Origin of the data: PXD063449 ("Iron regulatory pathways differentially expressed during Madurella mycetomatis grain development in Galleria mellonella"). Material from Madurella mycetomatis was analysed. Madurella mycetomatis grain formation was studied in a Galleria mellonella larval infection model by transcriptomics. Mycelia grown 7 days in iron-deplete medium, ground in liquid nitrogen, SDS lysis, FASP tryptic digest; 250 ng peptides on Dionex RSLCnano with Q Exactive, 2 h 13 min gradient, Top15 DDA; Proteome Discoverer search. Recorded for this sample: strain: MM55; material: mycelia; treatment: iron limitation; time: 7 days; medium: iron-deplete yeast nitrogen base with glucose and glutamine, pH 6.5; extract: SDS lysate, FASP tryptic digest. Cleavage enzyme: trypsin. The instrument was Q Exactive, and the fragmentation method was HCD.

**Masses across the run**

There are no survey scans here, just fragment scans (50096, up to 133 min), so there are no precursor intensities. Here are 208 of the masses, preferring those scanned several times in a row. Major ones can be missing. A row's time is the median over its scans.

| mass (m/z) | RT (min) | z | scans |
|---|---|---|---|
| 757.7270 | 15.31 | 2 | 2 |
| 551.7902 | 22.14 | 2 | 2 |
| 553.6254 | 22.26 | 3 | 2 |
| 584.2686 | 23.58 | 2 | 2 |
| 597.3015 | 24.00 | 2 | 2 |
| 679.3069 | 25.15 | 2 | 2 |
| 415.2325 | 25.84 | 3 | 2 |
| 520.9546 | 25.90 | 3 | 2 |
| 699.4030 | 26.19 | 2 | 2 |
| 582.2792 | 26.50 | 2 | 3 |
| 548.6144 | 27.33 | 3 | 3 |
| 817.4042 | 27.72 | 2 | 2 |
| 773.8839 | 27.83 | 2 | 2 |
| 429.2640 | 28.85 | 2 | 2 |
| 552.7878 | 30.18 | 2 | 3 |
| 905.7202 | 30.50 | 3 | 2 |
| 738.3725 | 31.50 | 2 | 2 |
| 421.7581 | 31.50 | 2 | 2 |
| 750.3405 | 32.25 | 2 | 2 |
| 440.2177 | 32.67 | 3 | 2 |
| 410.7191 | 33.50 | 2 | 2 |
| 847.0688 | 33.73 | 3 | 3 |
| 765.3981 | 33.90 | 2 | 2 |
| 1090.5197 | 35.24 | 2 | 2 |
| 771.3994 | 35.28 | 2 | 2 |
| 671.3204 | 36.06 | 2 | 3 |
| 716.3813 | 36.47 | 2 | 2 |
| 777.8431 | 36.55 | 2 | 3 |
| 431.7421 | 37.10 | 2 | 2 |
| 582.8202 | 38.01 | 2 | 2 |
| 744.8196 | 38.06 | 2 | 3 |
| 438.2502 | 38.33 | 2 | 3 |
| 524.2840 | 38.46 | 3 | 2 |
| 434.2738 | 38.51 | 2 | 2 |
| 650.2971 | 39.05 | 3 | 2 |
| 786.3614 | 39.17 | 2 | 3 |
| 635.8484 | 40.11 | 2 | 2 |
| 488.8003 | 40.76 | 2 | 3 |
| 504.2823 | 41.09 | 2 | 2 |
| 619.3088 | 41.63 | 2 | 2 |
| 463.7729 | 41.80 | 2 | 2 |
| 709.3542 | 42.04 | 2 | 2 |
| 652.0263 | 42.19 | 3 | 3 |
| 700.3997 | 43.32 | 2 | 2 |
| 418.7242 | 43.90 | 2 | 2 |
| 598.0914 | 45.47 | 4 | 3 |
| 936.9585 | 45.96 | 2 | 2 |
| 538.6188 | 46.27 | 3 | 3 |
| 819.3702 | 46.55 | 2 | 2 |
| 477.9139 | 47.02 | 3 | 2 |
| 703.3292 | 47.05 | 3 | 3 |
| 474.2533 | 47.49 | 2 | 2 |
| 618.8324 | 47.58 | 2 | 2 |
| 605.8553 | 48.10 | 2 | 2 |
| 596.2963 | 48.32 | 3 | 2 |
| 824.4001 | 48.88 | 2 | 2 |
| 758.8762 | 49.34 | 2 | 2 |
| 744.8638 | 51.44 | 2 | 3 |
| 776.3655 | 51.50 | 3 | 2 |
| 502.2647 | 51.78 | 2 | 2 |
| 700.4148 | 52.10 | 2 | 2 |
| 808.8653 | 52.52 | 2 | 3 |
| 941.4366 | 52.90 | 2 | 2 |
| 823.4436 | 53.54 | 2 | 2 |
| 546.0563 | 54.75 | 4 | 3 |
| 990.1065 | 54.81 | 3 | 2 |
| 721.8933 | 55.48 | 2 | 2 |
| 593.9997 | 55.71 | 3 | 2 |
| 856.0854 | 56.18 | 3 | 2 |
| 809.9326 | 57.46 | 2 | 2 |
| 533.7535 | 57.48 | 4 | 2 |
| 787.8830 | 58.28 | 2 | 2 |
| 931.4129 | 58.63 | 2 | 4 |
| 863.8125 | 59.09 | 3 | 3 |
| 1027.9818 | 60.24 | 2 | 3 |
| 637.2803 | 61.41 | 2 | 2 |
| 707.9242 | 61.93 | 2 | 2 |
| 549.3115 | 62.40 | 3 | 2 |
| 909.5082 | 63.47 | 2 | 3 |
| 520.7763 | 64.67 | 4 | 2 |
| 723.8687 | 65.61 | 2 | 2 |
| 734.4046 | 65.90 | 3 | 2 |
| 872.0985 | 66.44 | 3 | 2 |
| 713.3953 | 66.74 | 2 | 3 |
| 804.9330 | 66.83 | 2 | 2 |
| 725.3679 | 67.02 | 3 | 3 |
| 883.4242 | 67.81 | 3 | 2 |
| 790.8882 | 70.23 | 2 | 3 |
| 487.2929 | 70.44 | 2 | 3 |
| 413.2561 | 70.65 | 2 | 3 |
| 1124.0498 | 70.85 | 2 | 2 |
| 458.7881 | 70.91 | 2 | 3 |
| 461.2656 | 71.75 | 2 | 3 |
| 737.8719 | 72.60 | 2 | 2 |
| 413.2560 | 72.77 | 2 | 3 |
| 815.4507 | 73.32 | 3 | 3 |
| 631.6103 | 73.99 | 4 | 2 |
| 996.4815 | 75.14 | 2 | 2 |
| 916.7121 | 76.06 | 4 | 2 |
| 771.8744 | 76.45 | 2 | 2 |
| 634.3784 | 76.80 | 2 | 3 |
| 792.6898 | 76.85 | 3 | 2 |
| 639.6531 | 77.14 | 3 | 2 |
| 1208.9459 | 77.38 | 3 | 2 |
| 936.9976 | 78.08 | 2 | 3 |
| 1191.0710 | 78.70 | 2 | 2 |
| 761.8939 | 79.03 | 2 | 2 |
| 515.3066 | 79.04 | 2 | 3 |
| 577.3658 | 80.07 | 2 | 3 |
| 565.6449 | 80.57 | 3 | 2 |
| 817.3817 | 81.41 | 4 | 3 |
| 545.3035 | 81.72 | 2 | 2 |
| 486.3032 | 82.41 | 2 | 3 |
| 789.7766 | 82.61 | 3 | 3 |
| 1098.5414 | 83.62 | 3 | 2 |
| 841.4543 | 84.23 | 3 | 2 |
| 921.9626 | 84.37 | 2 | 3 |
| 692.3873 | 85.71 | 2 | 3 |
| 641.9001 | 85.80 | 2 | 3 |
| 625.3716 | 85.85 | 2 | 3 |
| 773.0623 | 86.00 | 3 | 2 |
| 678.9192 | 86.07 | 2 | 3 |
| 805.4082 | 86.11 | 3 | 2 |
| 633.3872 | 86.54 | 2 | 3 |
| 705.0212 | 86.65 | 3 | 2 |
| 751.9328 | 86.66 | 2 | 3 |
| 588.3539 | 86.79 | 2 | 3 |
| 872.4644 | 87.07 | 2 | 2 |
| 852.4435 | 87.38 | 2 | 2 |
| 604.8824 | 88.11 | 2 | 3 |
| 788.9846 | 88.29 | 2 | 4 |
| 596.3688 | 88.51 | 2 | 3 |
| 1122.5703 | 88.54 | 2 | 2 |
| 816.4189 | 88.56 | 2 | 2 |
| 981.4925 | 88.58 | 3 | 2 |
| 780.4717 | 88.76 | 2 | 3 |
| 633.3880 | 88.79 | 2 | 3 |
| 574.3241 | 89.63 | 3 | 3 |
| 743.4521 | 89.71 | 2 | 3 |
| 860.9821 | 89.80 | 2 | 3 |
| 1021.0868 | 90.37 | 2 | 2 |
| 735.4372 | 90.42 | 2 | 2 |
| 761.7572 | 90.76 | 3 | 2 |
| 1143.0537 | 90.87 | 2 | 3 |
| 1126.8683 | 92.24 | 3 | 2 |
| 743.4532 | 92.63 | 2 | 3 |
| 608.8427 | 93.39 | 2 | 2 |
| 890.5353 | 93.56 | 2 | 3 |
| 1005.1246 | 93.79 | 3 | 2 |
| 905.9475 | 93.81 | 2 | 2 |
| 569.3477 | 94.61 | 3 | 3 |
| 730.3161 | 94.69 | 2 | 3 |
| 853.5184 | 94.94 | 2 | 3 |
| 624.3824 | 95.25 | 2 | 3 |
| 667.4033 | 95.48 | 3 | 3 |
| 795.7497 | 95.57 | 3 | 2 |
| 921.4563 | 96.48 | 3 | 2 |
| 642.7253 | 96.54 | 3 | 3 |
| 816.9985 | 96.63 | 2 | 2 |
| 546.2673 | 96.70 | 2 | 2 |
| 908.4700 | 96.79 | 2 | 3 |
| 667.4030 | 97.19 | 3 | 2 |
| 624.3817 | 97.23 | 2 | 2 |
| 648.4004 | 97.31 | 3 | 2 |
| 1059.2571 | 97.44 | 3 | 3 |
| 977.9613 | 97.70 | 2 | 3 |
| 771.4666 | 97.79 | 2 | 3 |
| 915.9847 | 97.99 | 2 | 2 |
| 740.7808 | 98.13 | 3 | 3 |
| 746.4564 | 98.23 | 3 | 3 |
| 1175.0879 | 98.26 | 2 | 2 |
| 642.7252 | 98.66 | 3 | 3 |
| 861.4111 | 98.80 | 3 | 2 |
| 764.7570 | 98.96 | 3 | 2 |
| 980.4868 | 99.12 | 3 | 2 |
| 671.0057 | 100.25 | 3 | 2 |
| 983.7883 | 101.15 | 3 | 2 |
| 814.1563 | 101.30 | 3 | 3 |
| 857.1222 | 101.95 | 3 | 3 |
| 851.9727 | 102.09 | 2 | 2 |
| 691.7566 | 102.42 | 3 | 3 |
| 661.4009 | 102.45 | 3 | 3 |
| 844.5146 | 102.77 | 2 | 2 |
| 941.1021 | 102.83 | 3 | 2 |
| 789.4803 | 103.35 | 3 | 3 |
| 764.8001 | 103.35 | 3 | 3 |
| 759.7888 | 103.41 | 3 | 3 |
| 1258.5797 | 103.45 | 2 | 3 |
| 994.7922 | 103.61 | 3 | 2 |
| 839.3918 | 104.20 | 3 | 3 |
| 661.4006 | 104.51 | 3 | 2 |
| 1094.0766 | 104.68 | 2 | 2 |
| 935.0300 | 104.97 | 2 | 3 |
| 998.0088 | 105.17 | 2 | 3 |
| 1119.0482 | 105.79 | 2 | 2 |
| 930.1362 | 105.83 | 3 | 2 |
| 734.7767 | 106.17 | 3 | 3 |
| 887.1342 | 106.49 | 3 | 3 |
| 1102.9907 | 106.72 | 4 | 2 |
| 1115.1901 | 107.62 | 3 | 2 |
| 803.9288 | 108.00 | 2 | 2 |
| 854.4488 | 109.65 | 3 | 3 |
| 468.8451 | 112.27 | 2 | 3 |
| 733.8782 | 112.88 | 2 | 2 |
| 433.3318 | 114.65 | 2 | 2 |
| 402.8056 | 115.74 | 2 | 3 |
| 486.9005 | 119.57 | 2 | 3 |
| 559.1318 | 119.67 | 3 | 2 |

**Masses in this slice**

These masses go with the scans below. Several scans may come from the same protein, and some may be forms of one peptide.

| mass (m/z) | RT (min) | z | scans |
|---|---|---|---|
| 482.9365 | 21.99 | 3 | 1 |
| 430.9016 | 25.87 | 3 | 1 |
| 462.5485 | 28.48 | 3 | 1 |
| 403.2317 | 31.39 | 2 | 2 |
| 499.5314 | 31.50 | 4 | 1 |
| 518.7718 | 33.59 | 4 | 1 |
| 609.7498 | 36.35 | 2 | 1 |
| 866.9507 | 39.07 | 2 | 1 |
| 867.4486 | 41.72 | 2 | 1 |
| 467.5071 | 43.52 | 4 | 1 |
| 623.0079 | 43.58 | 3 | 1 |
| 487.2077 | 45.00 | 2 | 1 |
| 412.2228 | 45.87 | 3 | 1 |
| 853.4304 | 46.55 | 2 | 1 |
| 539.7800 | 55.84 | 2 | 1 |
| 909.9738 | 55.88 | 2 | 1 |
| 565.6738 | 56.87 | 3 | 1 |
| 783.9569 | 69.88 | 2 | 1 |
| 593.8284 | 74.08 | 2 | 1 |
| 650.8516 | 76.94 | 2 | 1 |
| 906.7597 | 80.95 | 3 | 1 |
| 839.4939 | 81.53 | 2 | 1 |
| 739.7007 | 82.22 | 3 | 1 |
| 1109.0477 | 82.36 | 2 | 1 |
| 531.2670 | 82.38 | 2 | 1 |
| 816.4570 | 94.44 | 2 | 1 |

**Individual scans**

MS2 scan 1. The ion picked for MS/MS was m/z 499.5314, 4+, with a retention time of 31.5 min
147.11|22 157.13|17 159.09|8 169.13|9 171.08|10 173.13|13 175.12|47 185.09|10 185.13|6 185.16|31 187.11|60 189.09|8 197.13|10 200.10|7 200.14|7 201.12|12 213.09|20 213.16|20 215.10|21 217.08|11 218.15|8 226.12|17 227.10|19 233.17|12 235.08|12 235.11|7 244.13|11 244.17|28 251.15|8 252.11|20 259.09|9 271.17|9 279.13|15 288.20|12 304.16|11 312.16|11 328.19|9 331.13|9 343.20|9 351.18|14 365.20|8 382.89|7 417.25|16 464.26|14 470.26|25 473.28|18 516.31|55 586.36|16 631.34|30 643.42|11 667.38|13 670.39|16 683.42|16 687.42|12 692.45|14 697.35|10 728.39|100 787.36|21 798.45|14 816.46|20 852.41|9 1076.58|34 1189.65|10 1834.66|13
Peptide call: KDVLVNHLGYKPDVLER
Estimated confidence: 99%
Could also be: nothing close
Source protein: Glutamate pyruvate transaminase (MMYC01_200025, A0A150ASR7)
Marked peaks: 175.12 y1, 304.16 y2, 417.25 y3, 516.31 y4, 631.34 y5, 728.39 y6, 1076.58 y9, 1189.65 y10, 244.13 b2, 343.20 b3, 226.12 b2-H2O, 227.10 b2-NH3, 312.16 PDV internal, 328.19 DVL internal, 351.18 VNH internal, 365.20 NHL internal

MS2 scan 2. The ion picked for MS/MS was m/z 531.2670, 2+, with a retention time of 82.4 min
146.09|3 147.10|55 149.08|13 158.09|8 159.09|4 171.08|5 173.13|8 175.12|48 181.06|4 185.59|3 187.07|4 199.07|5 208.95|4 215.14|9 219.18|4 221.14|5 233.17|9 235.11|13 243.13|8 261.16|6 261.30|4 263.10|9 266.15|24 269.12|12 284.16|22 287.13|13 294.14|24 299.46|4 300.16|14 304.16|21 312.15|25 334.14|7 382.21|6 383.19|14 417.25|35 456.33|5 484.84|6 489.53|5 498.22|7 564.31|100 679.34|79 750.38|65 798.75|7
Peptide call: [Gln->pyro-Glu]-QSIADFLER
Estimated confidence: 99%
Could also be: nothing close
Source protein: Glutamate pyruvate transaminase (MMYC01_200025, A0A150ASR7)
Marked peaks: 175.12 y1, 304.16 y2, 417.25 y3, 564.31 y4, 679.34 y5, 750.38 y6, 199.07 b2, 312.15 b3, 383.19 b4, 498.22 b5, 158.09 y1-NH3, 287.13 y2-NH3, 181.06 b2-H2O, 294.14 b3-H2O, 171.08 a2, 284.16 a3, 187.07 AD internal, 215.14 LE-CO internal, 233.17 FL-CO internal, 235.11 DF-CO internal, 243.13 LE internal, 261.16 FL internal, 263.10 DF internal, 300.16 IAD internal, 334.14 ADF internal

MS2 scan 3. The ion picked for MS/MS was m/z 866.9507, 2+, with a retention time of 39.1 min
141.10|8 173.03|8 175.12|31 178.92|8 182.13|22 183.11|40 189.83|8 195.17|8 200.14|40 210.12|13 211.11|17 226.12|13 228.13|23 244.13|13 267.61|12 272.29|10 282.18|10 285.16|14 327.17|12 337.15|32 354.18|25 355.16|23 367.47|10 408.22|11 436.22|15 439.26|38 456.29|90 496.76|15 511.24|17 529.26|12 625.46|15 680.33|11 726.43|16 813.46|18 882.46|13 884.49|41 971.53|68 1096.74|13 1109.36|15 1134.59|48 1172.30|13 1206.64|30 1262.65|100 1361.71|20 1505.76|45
Peptide call: QVGSVGAYSASNGVPAIR
Estimated confidence: 99%
Could also be: nothing close
Source protein: Glutamate pyruvate transaminase (MMYC01_200025, A0A150ASR7)
Marked peaks: 175.12 y1, 456.29 y4, 726.43 y7, 813.46 y8, 884.49 y9, 971.53 y10, 1134.59 y11, 1262.65 y13, 1361.71 y14, 1505.76 y16, 228.13 b2, 285.16 b3, 439.26 y4-NH3, 210.12 b2-H2O, 211.11 b2-NH3, 354.18 b4-H2O, 355.16 b4-NH3, 200.14 a2, 226.12 VGS-H2O internal, 244.13 VGS internal

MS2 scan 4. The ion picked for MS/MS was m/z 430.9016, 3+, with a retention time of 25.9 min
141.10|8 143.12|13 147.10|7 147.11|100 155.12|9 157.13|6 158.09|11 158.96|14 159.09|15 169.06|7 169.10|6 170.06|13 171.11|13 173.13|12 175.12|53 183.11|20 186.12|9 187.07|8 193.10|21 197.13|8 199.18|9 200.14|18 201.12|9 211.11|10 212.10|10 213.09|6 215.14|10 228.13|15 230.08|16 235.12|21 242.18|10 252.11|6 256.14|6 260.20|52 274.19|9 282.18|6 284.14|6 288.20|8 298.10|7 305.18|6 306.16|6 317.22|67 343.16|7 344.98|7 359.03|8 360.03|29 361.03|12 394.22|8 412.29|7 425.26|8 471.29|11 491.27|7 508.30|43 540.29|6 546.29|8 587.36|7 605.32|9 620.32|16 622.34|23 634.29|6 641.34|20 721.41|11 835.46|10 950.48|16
Peptide call: LNIDNVNPHVR
Estimated confidence: 99%
Could also be: nothing close
Source protein: Glutamate pyruvate transaminase (MMYC01_200025, A0A150ASR7)
Marked peaks: 175.12 y1, 274.19 y2, 508.30 y4, 622.34 y5, 721.41 y6, 835.46 y7, 950.48 y8, 228.13 b2, 158.09 y1-NH3, 394.22 y3-NH3, 491.27 y4-NH3, 211.11 b2-NH3, 200.14 a2, 343.16 NID internal

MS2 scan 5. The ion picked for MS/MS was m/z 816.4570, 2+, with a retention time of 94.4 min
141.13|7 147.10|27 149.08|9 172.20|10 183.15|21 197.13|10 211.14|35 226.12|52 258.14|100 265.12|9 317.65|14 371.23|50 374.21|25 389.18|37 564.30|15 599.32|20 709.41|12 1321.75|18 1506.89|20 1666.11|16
Peptide call: SGILVPIPQYPLYTA
Estimated confidence: 60%
Could also be: nothing close
Source protein: Glutamate pyruvate transaminase (MMYC01_200025, A0A150ASR7), if the peptide is right
Marked peaks: 564.30 y5, 258.14 b3, 371.23 b4, 374.21 YPL internal, 389.18 PQY internal

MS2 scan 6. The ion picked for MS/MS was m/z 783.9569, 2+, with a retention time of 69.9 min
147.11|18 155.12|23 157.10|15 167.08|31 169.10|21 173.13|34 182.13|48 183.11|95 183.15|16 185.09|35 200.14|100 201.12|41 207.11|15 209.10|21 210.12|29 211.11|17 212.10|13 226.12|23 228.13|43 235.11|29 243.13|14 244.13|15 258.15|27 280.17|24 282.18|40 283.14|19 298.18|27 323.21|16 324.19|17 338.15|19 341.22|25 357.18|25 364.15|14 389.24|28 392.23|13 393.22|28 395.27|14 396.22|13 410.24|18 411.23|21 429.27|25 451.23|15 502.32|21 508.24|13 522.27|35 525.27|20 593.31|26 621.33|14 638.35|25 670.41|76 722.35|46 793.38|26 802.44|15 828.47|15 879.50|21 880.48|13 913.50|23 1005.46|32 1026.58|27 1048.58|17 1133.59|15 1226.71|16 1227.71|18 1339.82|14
Peptide call: QVLSILENPALLEK
Estimated confidence: 99%
Could also be: nothing close
Source protein: Glutamate pyruvate transaminase (MMYC01_200025, A0A150ASR7)
Marked peaks: 147.11 y1, 389.24 y3, 502.32 y4, 670.41 y6, 913.50 y8, 1026.58 y9, 1226.71 y11, 228.13 b2, 341.22 b3, 258.15 y2-H2O, 210.12 b2-H2O, 211.11 b2-NH3, 323.21 b3-H2O, 324.19 b3-NH3, 410.24 b4-H2O, 411.23 b4-NH3, 879.50 b8-H2O, 880.48 b8-NH3, 200.14 a2, 282.18 PAL internal, 283.14 NPA internal, 357.18 LEN internal, 395.27 PALL internal, 396.22 NPAL internal, 1227.71 y11 13C

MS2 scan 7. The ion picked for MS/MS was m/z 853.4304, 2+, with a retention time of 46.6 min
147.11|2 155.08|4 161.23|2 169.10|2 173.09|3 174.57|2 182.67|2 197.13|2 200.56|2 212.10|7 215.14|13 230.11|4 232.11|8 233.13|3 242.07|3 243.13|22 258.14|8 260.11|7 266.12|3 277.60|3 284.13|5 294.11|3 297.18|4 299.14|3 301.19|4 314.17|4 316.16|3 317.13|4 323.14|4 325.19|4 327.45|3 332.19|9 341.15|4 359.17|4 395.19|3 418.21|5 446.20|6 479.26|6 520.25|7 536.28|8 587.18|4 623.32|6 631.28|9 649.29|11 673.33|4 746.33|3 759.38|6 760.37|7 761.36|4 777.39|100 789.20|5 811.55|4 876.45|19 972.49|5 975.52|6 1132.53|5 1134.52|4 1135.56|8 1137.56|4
Peptide call: LEATGVC[Carbamidomethyl]VVPGSGFGQK
Estimated confidence: 99%
Could also be: nothing close
Source protein: Glutamate pyruvate transaminase (MMYC01_200025, A0A150ASR7)
Marked peaks: 147.11 y1, 332.19 y3, 479.26 y4, 536.28 y5, 623.32 y6, 777.39 y8, 876.45 y9, 975.52 y10, 1135.56 y11, 243.13 b2, 314.17 b3, 258.14 y2-NH3, 759.38 y8-H2O, 215.14 a2, 155.08 PG internal, 173.09 AT internal, 197.13 VP internal, 212.10 ATG-H2O internal, 230.11 ATG internal, 232.11 VC[Carbamidomethyl]-CO internal, 260.11 VC[Carbamidomethyl] internal, 299.14 PGSG internal, 317.13 GVC[Carbamidomethyl] internal, 446.20 PGSGF internal

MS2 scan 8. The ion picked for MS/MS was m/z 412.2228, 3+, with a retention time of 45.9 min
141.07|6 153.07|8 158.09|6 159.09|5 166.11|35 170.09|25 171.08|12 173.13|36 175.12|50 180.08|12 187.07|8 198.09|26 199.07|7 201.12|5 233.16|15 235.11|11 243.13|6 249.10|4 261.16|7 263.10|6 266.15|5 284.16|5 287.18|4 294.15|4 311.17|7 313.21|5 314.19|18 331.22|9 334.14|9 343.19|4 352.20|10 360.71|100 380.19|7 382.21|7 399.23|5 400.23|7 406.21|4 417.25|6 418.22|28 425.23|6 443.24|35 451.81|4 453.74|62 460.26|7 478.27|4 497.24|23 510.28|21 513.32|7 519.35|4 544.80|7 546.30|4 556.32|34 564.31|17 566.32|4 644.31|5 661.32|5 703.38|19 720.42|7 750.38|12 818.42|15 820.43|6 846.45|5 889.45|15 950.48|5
Peptide call: QSIADFLERR
Estimated confidence: 99%
Could also be: nothing close
Source protein: Glutamate pyruvate transaminase (MMYC01_200025, A0A150ASR7)
Marked peaks: 175.12 y1, 331.22 y2, 166.11 y2(2+), 460.26 y3, 287.18 y4(2+), 720.42 y5, 360.71 y5(2+), 418.22 y6(2+), 453.74 y7(2+), 510.28 y8(2+), 158.09 y1-NH3, 313.21 y2-H2O, 314.19 y2-NH3, 443.24 y3-NH3, 556.32 y4-NH3, 703.38 y5-NH3, 352.20 y5-NH3(2+), 818.42 y6-NH3, 889.45 y7-NH3, 544.80 y9-H2O(2+), 198.09 b2-H2O, 199.07 b2-NH3, 311.17 b3-H2O, 382.21 b4-H2O, 497.24 b5-H2O, 644.31 b6-H2O, 406.21 precursor-H2O(3+), 173.13 SI-CO internal, 187.07 AD internal, 201.12 SI internal, 233.16 FL-CO internal, 235.11 DF-CO internal, 243.13 LE internal, 261.16 FL internal, 263.10 DF internal, 334.14 ADF internal, 399.23 LER internal

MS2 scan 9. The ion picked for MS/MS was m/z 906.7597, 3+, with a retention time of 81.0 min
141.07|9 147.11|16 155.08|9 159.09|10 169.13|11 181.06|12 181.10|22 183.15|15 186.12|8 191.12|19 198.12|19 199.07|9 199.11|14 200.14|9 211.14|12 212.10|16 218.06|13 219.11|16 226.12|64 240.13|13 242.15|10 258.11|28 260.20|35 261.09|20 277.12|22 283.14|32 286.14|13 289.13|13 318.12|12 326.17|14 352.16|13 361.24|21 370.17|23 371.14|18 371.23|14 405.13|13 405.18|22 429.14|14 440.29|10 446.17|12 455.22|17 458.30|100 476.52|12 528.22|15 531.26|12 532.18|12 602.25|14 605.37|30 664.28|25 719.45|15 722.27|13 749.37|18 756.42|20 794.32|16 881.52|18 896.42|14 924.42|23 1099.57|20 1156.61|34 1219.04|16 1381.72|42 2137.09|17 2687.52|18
Peptide call: AFEQMEGVEC[Carbamidomethyl]GVPQGSMYLFPTIK
Estimated confidence: 90%
Could also be: nothing close
Source protein: Glutamate pyruvate transaminase (MMYC01_200025, A0A150ASR7)
Marked peaks: 147.11 y1, 260.20 y2, 361.24 y3, 458.30 y4, 605.37 y5, 881.52 y7, 1099.57 y9, 1156.61 y10, 1381.72 y12, 219.11 b2, 440.29 y4-H2O, 191.12 a2, 283.14 PQG internal, 286.14 EGV internal, 370.17 PQGS internal, 405.18 FEQ internal, 446.17 QMEG internal, 664.28 PQGSMY internal

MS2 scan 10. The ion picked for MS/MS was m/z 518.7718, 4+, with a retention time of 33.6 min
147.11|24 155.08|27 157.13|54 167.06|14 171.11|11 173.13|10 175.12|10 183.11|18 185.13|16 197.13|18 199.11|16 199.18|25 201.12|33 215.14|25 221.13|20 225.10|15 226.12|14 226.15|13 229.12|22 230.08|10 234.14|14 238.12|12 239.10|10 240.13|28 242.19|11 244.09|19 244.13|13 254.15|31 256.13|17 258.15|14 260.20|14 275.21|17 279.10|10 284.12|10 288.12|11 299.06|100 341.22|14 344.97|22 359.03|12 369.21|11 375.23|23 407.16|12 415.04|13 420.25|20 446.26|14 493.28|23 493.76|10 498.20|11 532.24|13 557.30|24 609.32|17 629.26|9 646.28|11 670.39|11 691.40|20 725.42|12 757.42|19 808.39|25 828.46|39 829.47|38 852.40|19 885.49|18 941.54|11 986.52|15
Peptide call: EKPGVYDNVELASLHSVSK
Estimated confidence: 99%
Could also be: nothing close
Source protein: Glutamate pyruvate transaminase (MMYC01_200025, A0A150ASR7)
Marked peaks: 147.11 y1, 234.14 y2, 420.25 y4, 557.30 y5, 670.39 y6, 757.42 y7, 828.46 y8, 941.54 y9, 258.15 b2, 240.13 b2-H2O, 493.28 b5-H2O

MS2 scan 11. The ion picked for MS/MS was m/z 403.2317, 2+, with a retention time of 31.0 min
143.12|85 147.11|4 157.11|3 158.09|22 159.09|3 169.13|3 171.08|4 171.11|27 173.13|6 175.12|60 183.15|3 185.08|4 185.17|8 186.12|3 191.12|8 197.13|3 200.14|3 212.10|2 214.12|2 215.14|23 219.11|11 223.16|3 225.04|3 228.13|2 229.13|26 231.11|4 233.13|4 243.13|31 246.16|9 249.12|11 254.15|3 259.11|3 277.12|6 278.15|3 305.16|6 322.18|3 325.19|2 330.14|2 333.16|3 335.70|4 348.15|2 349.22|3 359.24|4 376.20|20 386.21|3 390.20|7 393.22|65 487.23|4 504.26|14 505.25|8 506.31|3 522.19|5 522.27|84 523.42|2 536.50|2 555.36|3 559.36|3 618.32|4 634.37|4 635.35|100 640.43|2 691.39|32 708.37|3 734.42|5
Peptide call: AVIEFAR
Estimated confidence: 95%
Could also be: nothing close
Source protein: Glutamate pyruvate transaminase (MMYC01_200025, A0A150ASR7)
Marked peaks: 175.12 y1, 246.16 y2, 393.22 y3, 522.27 y4, 635.35 y5, 734.42 y6, 171.11 b2, 157.11 y1-H2O, 158.09 y1-NH3, 229.13 y2-NH3, 376.20 y3-NH3, 504.26 y4-H2O, 618.32 y5-NH3, 143.12 a2, 191.12 FA-CO internal, 215.14 IE-CO internal, 219.11 FA internal, 243.13 IE internal, 249.12 EF-CO internal, 259.11 EF-H2O internal, 277.12 EF internal, 330.14 EFA-H2O internal, 348.15 EFA internal, 390.20 IEF internal
Looks chimeric with: IGGAFLAR [z=2] - 228.13 b3, 359.24 y3, 506.31 y4, 634.37 y6, 691.39 y7

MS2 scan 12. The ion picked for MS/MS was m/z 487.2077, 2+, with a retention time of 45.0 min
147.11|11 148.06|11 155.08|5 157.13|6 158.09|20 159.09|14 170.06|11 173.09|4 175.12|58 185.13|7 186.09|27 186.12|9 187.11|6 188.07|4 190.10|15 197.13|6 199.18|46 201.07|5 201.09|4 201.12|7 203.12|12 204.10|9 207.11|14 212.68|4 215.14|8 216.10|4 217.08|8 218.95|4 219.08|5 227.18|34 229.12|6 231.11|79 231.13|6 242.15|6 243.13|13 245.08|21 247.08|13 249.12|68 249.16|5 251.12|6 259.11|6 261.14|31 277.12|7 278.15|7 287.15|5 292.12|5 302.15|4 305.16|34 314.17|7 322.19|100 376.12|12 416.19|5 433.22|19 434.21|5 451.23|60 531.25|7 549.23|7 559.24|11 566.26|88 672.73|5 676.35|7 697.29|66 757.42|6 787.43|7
Peptide call: EFMDEFR
Estimated confidence: 99%
Could also be: nothing close
Source protein: Glutamate pyruvate transaminase (MMYC01_200025, A0A150ASR7)
Marked peaks: 175.12 y1, 322.19 y2, 451.23 y3, 566.26 y4, 697.29 y5, 277.12 b2, 158.09 y1-NH3, 305.16 y2-NH3, 433.22 y3-H2O, 549.23 y4-NH3, 259.11 b2-H2O, 249.12 a2, 217.08 DE-CO internal, 219.08 MD-CO internal, 245.08 DE internal, 247.08 MD internal, 376.12 MDE internal

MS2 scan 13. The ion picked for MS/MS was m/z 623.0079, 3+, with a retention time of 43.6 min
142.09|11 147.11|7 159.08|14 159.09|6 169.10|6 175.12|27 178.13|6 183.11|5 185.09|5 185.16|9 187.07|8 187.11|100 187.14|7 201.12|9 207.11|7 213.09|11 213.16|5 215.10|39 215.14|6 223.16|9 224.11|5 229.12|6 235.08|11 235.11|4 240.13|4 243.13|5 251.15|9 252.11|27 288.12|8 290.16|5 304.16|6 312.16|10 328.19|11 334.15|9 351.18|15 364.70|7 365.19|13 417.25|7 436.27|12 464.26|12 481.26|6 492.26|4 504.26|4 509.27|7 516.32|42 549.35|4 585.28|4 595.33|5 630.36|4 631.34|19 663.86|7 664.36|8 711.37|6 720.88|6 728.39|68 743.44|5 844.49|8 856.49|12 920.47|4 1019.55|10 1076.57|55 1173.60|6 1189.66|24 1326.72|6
Against scan 1, this peptide measures about 128.09 Da lighter. The peaks in common include that scan's y1, y2, y3, y4, y5, y6, y9 and y10. Shifted by that mass: scan 1's b3 to 215.10 (b2 here).
Peptide call: DVLVNHLGYKPDVLER
Estimated confidence: 99%
Could also be: nothing close
Source protein: Glutamate pyruvate transaminase (MMYC01_200025, A0A150ASR7)
Marked peaks: 175.12 y1, 304.16 y2, 417.25 y3, 516.32 y4, 631.34 y5, 728.39 y6, 364.70 y6(2+), 856.49 y7, 1019.55 y8, 1076.57 y9, 1189.66 y10, 595.33 y10(2+), 1326.72 y11, 663.86 y11(2+), 720.88 y12(2+), 215.10 b2, 328.19 b3, 711.37 y6-NH3, 187.11 a2, 185.09 PD-CO internal, 185.16 VL-CO internal, 213.09 PD internal, 213.16 VL internal, 215.14 LE-CO internal, 223.16 HL-CO internal, 224.11 NH-CO internal, 243.13 LE internal, 251.15 HL internal, 252.11 NH internal, 312.16 PDV internal, 351.18 VNH internal, 365.19 NHL internal, 464.26 LVNH internal, 664.36 y11(2+) 13C

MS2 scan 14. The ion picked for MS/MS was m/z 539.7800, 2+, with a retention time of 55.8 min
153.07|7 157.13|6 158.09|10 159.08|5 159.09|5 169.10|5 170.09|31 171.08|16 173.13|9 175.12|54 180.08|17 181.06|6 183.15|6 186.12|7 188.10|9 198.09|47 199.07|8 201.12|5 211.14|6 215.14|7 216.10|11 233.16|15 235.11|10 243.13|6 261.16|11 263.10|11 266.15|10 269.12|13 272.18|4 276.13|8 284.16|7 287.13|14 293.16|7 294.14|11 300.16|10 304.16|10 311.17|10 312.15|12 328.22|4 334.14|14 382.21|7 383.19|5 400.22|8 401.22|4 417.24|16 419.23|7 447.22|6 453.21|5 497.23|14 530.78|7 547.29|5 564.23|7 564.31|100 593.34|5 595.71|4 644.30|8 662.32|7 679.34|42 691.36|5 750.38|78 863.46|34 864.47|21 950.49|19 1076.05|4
Against scan 2, this peptide measures about 17.03 Da heavier. The peaks in common include scan 2's y1, y2, y3, y4, y5 and y6. Shifted by that mass: that scan's b2 to 216.10, b4 to 400.22.
Peptide call: QSIADFLER
Estimated confidence: 99%
Could also be: nothing close
Source protein: Glutamate pyruvate transaminase (MMYC01_200025, A0A150ASR7)
Marked peaks: 175.12 y1, 304.16 y2, 417.24 y3, 564.31 y4, 679.34 y5, 750.38 y6, 863.46 y7, 950.49 y8, 216.10 b2, 400.22 b4, 158.09 y1-NH3, 287.13 y2-NH3, 547.29 y4-NH3, 198.09 b2-H2O, 199.07 b2-NH3, 311.17 b3-H2O, 312.15 b3-NH3, 382.21 b4-H2O, 383.19 b4-NH3, 497.23 b5-H2O, 644.30 b6-H2O, 188.10 a2, 530.78 precursor-H2O(2+), 173.13 SI-CO internal, 201.12 SI internal, 215.14 LE-CO internal, 233.16 FL-CO internal, 235.11 DF-CO internal, 243.13 LE internal, 261.16 FL internal, 263.10 DF internal, 300.16 IAD internal, 334.14 ADF internal, 447.22 IADF internal

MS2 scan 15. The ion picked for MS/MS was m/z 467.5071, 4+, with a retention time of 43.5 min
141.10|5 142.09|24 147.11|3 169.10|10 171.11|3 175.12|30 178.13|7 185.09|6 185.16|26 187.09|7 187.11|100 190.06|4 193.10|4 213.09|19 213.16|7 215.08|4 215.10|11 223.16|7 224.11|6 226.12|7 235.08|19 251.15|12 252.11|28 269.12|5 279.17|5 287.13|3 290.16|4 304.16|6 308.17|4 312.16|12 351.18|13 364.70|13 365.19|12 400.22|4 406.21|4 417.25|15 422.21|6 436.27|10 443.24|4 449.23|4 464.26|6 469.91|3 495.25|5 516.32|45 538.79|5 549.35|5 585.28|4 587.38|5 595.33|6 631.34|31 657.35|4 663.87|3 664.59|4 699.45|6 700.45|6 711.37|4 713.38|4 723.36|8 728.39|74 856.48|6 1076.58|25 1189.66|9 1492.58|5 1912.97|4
Same neutral mass as scan 13, in a different charge state and at about the same time. Shared peaks include that scan's y5, y6, y6(2+), y7, y9, y10, y10(2+) and y11(2+).
Peptide call: DVLVNHLGYKPDVLER
Estimated confidence: 99%
Could also be: nothing close
Source protein: Glutamate pyruvate transaminase (MMYC01_200025, A0A150ASR7)
Marked peaks: 175.12 y1, 304.16 y2, 417.25 y3, 516.32 y4, 631.34 y5, 728.39 y6, 364.70 y6(2+), 856.48 y7, 1076.58 y9, 538.79 y9(2+), 1189.66 y10, 595.33 y10(2+), 663.87 y11(2+), 215.10 b2, 287.13 y2-NH3, 400.22 y3-NH3, 711.37 y6-NH3, 187.11 a2, 171.11 LG internal, 185.09 PD-CO internal, 185.16 VL-CO internal, 213.09 PD internal, 213.16 VL internal, 223.16 HL-CO internal, 224.11 NH-CO internal, 251.15 HL internal, 252.11 NH internal, 308.17 HLG internal, 312.16 PDV internal, 351.18 VNH internal, 365.19 NHL internal, 422.21 NHLG internal, 464.26 LVNH internal

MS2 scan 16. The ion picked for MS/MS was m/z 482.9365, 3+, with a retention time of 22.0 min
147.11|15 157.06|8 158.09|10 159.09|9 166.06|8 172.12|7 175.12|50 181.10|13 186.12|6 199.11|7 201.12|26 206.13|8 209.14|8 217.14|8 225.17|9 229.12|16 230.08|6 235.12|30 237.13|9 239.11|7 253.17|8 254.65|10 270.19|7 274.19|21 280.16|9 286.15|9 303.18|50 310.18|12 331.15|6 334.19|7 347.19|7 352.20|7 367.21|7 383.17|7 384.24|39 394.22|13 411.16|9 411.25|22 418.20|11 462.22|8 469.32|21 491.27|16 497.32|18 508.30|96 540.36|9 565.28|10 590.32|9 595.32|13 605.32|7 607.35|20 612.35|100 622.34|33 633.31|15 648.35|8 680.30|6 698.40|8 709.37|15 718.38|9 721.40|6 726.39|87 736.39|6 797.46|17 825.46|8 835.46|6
Against scan 4, the neutral mass is about 156.10 Da heavier. Shared peaks include scan 4's y1, y2, y4, y5, y6 and y7. Shifted by that mass: that scan's b2 to 384.24 (b3 here).
Peptide call: RLNIDNVNPHVR
Estimated confidence: 99%
Could also be: nothing close
Source protein: Glutamate pyruvate transaminase (MMYC01_200025, A0A150ASR7)
Marked peaks: 175.12 y1, 274.19 y2, 411.25 y3, 206.13 y3(2+), 508.30 y4, 254.65 y4(2+), 622.34 y5, 721.40 y6, 835.46 y7, 270.19 b2, 384.24 b3, 497.32 b4, 612.35 b5, 726.39 b6, 825.46 b7, 158.09 y1-NH3, 394.22 y3-NH3, 491.27 y4-NH3, 605.32 y5-NH3, 253.17 b2-NH3, 367.21 b3-NH3, 595.32 b5-NH3, 709.37 b6-NH3, 469.32 a4, 698.40 a6, 797.46 a7, 201.12 ID-CO internal, 209.14 HV-CO internal, 229.12 ID internal, 230.08 DN internal, 235.12 PH internal, 237.13 HV internal, 334.19 PHV internal

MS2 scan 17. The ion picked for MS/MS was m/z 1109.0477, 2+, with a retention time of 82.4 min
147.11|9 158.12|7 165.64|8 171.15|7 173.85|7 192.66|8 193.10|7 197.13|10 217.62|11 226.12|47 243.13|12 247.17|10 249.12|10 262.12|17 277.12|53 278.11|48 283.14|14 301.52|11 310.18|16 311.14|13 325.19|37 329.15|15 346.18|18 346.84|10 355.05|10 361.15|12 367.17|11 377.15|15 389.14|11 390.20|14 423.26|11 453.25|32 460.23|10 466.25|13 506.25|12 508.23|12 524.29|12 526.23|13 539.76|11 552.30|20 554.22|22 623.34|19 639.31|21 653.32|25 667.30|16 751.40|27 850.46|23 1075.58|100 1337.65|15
Peptide call: GGYFELVNFDPQVQAEIYK
Estimated confidence: 99%
Could also be: nothing close
Source protein: Glutamate pyruvate transaminase (MMYC01_200025, A0A150ASR7)
Marked peaks: 147.11 y1, 310.18 y2, 423.26 y3, 552.30 y4, 623.34 y5, 751.40 y6, 850.46 y7, 1075.58 y9, 1337.65 y11, 278.11 b3, 554.22 b5, 667.30 b6, 526.23 a5, 639.31 a6, 311.14 QAE-H2O internal, 325.19 PQV internal, 329.15 QAE internal, 377.15 NFD internal, 390.20 FEL internal, 453.25 PQVQ internal, 524.29 PQVQA internal, 653.32 PQVQAE internal

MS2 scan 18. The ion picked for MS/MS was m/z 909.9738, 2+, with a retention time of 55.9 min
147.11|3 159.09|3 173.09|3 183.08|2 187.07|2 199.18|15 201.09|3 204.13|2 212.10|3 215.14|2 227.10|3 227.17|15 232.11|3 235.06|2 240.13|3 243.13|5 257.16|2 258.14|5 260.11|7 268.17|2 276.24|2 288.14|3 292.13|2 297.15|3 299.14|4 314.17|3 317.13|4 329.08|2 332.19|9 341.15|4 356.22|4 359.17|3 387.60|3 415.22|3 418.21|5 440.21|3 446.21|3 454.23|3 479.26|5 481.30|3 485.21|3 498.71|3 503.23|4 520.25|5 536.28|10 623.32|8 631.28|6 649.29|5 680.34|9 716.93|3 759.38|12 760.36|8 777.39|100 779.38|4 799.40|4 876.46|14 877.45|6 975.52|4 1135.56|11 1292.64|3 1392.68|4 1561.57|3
Compared with scan 7, this peptide measures about 113.09 Da heavier. The peaks in common include that scan's y3, y4, y5, y6, y8, y9, y10 and y11. Moved by the same mass: that scan's b2 to 356.22 (b3 here).
Peptide call: LLEATGVC[Carbamidomethyl]VVPGSGFGQK
Estimated confidence: 99%
Could also be: nothing close
Source protein: Glutamate pyruvate transaminase (MMYC01_200025, A0A150ASR7)
Marked peaks: 147.11 y1, 332.19 y3, 479.26 y4, 536.28 y5, 623.32 y6, 680.34 y7, 777.39 y8, 876.46 y9, 975.52 y10, 1135.56 y11, 1392.68 y14, 227.17 b2, 356.22 b3, 257.16 y2-H2O, 258.14 y2-NH3, 759.38 y8-H2O, 760.36 y8-NH3, 199.18 a2, 173.09 AT internal, 183.08 EA-H2O internal, 201.09 EA internal, 215.14 LE-CO internal, 232.11 VC[Carbamidomethyl]-CO internal, 243.13 LE internal, 260.11 VC[Carbamidomethyl] internal, 292.13 SGF internal, 299.14 PGSG internal, 314.17 LEA internal, 317.13 GVC[Carbamidomethyl] internal, 359.17 VC[Carbamidomethyl]V internal, 415.22 LEAT internal, 446.21 PGSGF internal

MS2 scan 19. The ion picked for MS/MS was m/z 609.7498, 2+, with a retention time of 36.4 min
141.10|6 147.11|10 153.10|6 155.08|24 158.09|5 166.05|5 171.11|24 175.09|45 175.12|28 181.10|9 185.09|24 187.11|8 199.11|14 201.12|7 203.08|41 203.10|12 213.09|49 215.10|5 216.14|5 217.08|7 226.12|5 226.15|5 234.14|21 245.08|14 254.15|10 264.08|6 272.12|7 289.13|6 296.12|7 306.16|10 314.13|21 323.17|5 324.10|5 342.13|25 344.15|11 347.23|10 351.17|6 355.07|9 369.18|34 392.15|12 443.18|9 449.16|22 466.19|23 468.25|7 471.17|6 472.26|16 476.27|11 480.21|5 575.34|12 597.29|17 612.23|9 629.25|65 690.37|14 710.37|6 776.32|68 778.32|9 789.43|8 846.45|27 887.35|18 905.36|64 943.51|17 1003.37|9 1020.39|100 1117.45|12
Peptide call: TPDEFYC[Carbamidomethyl]MR
Estimated confidence: 99%
Could also be: nothing close
Source protein: Glutamate pyruvate transaminase (MMYC01_200025, A0A150ASR7)
Marked peaks: 175.12 y1, 306.16 y2, 466.19 y3, 629.25 y4, 776.32 y5, 905.36 y6, 1020.39 y7, 1117.45 y8, 199.11 b2, 314.13 b3, 443.18 b4, 158.09 y1-NH3, 289.13 y2-NH3, 449.16 y3-NH3, 612.23 y4-NH3, 887.35 y6-H2O, 1003.37 y7-NH3, 181.10 b2-H2O, 296.12 b3-H2O, 171.11 a2, 185.09 PD-CO internal, 213.09 PD internal, 217.08 DE-CO internal, 245.08 DE internal, 324.10 YC[Carbamidomethyl] internal, 342.13 PDE internal, 392.15 DEF internal, 471.17 FYC[Carbamidomethyl] internal

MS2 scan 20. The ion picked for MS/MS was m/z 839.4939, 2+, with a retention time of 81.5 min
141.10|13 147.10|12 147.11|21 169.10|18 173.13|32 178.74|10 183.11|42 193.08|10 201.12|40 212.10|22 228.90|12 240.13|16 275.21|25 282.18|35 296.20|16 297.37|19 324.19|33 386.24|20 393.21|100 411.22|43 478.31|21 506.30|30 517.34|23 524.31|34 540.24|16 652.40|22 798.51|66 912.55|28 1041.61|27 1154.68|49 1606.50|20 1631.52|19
Peptide call: [Gln->pyro-Glu]-QVLSILENPALLEKK
Estimated confidence: 99%
Could also be: nothing close
Source protein: Glutamate pyruvate transaminase (MMYC01_200025, A0A150ASR7)
Marked peaks: 147.11 y1, 275.21 y2, 517.34 y4, 798.51 y7, 912.55 y8, 1154.68 y10, 324.19 b3, 411.22 b4, 524.31 b5, 386.24 y3-H2O, 393.21 b4-H2O, 506.30 b5-H2O, 183.11 a2, 296.20 a3, 141.10 PA-CO internal, 169.10 PA internal, 173.13 LS-CO internal, 201.12 LS internal, 212.10 NP internal, 282.18 PAL internal, 652.40 PALLEK internal

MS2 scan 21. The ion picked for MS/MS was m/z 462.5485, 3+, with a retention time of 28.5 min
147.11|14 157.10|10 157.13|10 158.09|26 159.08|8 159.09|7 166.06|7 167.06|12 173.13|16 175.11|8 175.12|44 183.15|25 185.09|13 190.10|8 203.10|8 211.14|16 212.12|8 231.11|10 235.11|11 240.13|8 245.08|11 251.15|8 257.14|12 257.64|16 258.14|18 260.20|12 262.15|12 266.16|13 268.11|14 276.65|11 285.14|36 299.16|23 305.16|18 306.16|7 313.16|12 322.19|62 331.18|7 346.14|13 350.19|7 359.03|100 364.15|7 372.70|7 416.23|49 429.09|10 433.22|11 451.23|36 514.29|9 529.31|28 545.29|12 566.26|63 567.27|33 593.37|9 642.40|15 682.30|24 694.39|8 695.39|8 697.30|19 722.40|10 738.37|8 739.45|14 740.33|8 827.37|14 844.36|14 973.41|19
Relative to scan 12, the neutral mass is about 412.22 Da heavier. The peaks in common include scan 12's y1, y2, y3, y4 and y5.
Peptide call: FHKEFMDEFR
Estimated confidence: 99%
Could also be: nothing close
Source protein: Glutamate pyruvate transaminase (MMYC01_200025, A0A150ASR7)
Marked peaks: 175.12 y1, 322.19 y2, 451.23 y3, 566.26 y4, 697.30 y5, 844.36 y6, 973.41 y7, 285.14 b2, 158.09 y1-NH3, 305.16 y2-NH3, 433.22 y3-H2O, 257.14 a2

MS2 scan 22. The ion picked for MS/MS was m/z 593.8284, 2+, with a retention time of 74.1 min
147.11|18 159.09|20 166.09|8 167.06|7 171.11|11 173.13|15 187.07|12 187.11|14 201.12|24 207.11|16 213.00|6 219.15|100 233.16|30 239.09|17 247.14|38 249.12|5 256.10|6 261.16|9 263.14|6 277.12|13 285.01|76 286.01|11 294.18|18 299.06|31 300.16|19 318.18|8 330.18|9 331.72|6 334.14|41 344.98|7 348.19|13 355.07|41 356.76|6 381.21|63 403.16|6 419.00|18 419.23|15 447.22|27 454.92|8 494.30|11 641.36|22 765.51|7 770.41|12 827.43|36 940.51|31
Peptide call: VFIGEFISFK
Estimated confidence: 99%
Could also be: nothing close
Source protein: Glutamate pyruvate transaminase (MMYC01_200025, A0A150ASR7)
Marked peaks: 147.11 y1, 294.18 y2, 381.21 y3, 494.30 y4, 641.36 y5, 770.41 y6, 827.43 y7, 940.51 y8, 247.14 b2, 219.15 a2, 300.16 IGE internal, 318.18 FIG internal, 330.18 FIS-H2O internal, 334.14 GEF internal, 348.19 FIS internal, 447.22 FIGE internal

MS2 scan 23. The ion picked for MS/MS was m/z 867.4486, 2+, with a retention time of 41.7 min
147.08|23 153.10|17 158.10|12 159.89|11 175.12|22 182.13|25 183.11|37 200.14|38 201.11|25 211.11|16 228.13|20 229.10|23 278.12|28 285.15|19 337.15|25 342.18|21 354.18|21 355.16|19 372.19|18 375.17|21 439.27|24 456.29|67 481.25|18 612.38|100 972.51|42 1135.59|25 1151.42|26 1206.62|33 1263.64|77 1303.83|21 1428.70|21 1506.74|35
Compared with scan 3, the neutral mass is about 1.00 Da heavier. Recurring here: scan 3's b2, b3, y1 and y4. Shifted by that mass: scan 3's y10 to 972.51, y11 to 1135.59, y13 to 1263.64, y16 to 1506.74.
Peptide call: QVGSVGAYSASN[Deamidated]GVPAIR
Estimated confidence: 90%
Could also be: nothing close
Source protein: Glutamate pyruvate transaminase (MMYC01_200025, A0A150ASR7)
Marked peaks: 175.12 y1, 456.29 y4, 612.38 y6, 972.51 y10, 1135.59 y11, 1206.62 y12, 1263.64 y13, 1506.74 y16, 228.13 b2, 285.15 b3, 372.19 b4, 439.27 y4-NH3, 211.11 b2-NH3, 354.18 b4-H2O, 355.16 b4-NH3, 1428.70 b16-H2O, 200.14 a2

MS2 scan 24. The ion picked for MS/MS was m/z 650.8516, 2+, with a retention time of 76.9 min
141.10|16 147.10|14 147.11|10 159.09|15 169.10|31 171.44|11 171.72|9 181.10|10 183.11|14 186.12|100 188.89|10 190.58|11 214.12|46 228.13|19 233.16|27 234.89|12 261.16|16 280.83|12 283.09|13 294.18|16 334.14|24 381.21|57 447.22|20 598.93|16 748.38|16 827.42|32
Compared with scan 22, the neutral mass is about 114.05 Da heavier. Shared peaks include that scan's y1, y2, y3 and y7.
Peptide call: NVFIGEFISFK
Estimated confidence: 99%
Could also be: nothing close
Source protein: Glutamate pyruvate transaminase (MMYC01_200025, A0A150ASR7)
Marked peaks: 147.11 y1, 294.18 y2, 381.21 y3, 827.42 y7, 214.12 b2, 186.12 a2, 233.16 FI-CO internal, 261.16 FI internal, 334.14 GEF internal, 447.22 FIGE internal

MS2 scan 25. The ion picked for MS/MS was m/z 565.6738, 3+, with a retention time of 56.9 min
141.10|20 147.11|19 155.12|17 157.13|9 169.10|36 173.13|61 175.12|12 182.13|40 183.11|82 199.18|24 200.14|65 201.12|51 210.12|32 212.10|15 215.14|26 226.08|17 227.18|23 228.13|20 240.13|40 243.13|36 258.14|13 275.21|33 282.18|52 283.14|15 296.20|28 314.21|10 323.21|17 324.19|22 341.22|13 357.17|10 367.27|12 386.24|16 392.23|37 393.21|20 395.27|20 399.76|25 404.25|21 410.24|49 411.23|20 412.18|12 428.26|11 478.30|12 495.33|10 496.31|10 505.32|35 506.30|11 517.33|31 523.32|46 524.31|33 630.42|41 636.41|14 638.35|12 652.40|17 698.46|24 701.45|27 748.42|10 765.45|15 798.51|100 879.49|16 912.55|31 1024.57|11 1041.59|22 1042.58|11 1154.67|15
Against scan 20, this peptide measures about 17.03 Da heavier. The peaks in common include that scan's y1, y2, y4, y7, y8 and y10. Moved by the same mass: that scan's b3 to 341.22, b4 to 428.26.
Peptide call: QVLSILENPALLEKK
Estimated confidence: 99%
Could also be: nothing close
Source protein: Glutamate pyruvate transaminase (MMYC01_200025, A0A150ASR7)
Marked peaks: 147.11 y1, 275.21 y2, 404.25 y3, 517.33 y4, 630.42 y5, 701.45 y6, 798.51 y7, 399.76 y7(2+), 912.55 y8, 1041.59 y9, 1154.67 y10, 228.13 b2, 341.22 b3, 428.26 b4, 386.24 y3-H2O, 1024.57 y9-NH3, 210.12 b2-H2O, 323.21 b3-H2O, 324.19 b3-NH3, 410.24 b4-H2O, 411.23 b4-NH3, 523.32 b5-H2O, 524.31 b5-NH3, 636.41 b6-H2O, 765.45 b7-H2O, 879.49 b8-H2O, 200.14 a2, 141.10 PA-CO internal, 169.10 PA internal, 173.13 LS-CO internal, 183.11 LS-H2O internal, 199.18 IL-CO internal, 201.12 LS internal, 212.10 NP internal, 215.14 LE-CO internal, 227.18 IL internal, 240.13 EK-H2O internal, 243.13 LE internal, 258.14 EK internal, 282.18 PAL internal, 283.14 NPA internal, 296.20 LSI-H2O internal, 314.21 LSI internal, 357.17 LEN internal, 395.27 PALL internal, 412.18 ENPA internal, 652.40 PALLEK internal

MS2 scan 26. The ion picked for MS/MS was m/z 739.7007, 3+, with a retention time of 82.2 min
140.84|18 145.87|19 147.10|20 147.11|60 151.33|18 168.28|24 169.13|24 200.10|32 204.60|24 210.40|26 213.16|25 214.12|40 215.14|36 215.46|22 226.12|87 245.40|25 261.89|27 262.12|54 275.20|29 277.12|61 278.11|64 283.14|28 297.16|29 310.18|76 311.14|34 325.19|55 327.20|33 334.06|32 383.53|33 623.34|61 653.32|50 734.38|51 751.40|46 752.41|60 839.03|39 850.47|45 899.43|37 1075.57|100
Same neutral mass as scan 17, in a different charge state and at about the same time. The peaks in common include that scan's b3, y1, y2, y5, y6, y7 and y9.
Peptide call: GGYFELVNFDPQVQAEIYK
Estimated confidence: 90%
Could also be: nothing close
Source protein: Glutamate pyruvate transaminase (MMYC01_200025, A0A150ASR7)
Marked peaks: 147.11 y1, 310.18 y2, 623.34 y5, 751.40 y6, 850.47 y7, 1075.57 y9, 278.11 b3, 734.38 y6-NH3, 325.19 PQV internal, 327.20 LVN internal

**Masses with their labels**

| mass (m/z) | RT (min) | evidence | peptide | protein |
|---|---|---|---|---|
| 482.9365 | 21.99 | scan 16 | RLNIDNVNPHVR | Glutamate pyruvate transaminase (A0A150ASR7) |
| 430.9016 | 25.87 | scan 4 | LNIDNVNPHVR | Glutamate pyruvate transaminase (A0A150ASR7) |
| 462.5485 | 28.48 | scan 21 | FHKEFMDEFR | Glutamate pyruvate transaminase (A0A150ASR7) |
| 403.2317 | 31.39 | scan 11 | AVIEFAR | Glutamate pyruvate transaminase (A0A150ASR7) |
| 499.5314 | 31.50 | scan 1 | KDVLVNHLGYKPDVLER | Glutamate pyruvate transaminase (A0A150ASR7) |
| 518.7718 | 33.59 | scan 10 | EKPGVYDNVELASLHSVSK | Glutamate pyruvate transaminase (A0A150ASR7) |
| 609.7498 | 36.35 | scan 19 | TPDEFYC[Carbamidomethyl]MR | Glutamate pyruvate transaminase (A0A150ASR7) |
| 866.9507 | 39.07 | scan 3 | QVGSVGAYSASNGVPAIR | Glutamate pyruvate transaminase (A0A150ASR7) |
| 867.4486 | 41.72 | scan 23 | QVGSVGAYSASN[Deamidated]GVPAIR | Glutamate pyruvate transaminase (A0A150ASR7) |
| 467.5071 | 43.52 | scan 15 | DVLVNHLGYKPDVLER | Glutamate pyruvate transaminase (A0A150ASR7) |
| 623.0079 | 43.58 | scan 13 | DVLVNHLGYKPDVLER | Glutamate pyruvate transaminase (A0A150ASR7) |
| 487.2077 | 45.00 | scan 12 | EFMDEFR | Glutamate pyruvate transaminase (A0A150ASR7) |
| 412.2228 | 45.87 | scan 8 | QSIADFLERR | Glutamate pyruvate transaminase (A0A150ASR7) |
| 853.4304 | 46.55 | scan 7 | LEATGVC[Carbamidomethyl]VVPGSGFGQK | Glutamate pyruvate transaminase (A0A150ASR7) |
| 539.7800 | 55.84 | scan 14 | QSIADFLER | Glutamate pyruvate transaminase (A0A150ASR7) |
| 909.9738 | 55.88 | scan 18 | LLEATGVC[Carbamidomethyl]VVPGSGFGQK | Glutamate pyruvate transaminase (A0A150ASR7) |
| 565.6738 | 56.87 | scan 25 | QVLSILENPALLEKK | Glutamate pyruvate transaminase (A0A150ASR7) |
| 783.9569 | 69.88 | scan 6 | QVLSILENPALLEK | Glutamate pyruvate transaminase (A0A150ASR7) |
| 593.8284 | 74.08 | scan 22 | VFIGEFISFK | Glutamate pyruvate transaminase (A0A150ASR7) |
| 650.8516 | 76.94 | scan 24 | NVFIGEFISFK | Glutamate pyruvate transaminase (A0A150ASR7) |
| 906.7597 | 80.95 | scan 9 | AFEQMEGVEC[Carbamidomethyl]GVPQGSMYLFPTIK | Glutamate pyruvate transaminase (A0A150ASR7) |
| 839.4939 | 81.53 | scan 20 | [Gln->pyro-Glu]-QVLSILENPALLEKK | Glutamate pyruvate transaminase (A0A150ASR7) |
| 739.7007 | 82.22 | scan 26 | GGYFELVNFDPQVQAEIYK | Glutamate pyruvate transaminase (A0A150ASR7) |
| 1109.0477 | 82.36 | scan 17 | GGYFELVNFDPQVQAEIYK | Glutamate pyruvate transaminase (A0A150ASR7) |
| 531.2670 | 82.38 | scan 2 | [Gln->pyro-Glu]-QSIADFLER | Glutamate pyruvate transaminase (A0A150ASR7) |
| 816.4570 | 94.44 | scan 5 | SGILVPIPQYPLYTA (uncertain) | Glutamate pyruvate transaminase (A0A150ASR7), if the peptide is right |

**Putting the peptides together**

- Scans 1, 2, 3, 4, 6, 7, 8, 9, 10, 11, 12, 13, 14, 15, 16, 17, 18, 19, 20, 21, 22, 23, 24, 25 and 26: 20 peptides of Glutamate pyruvate transaminase (MMYC01_200025, A0A150ASR7). These scans cover residues 8-19, 73-103, 110-137, 248-254, 269-279, 288-306, 316-334, 388-411, 426-452 and 476-485 of its 485 residues. Scan 5 may belong here too.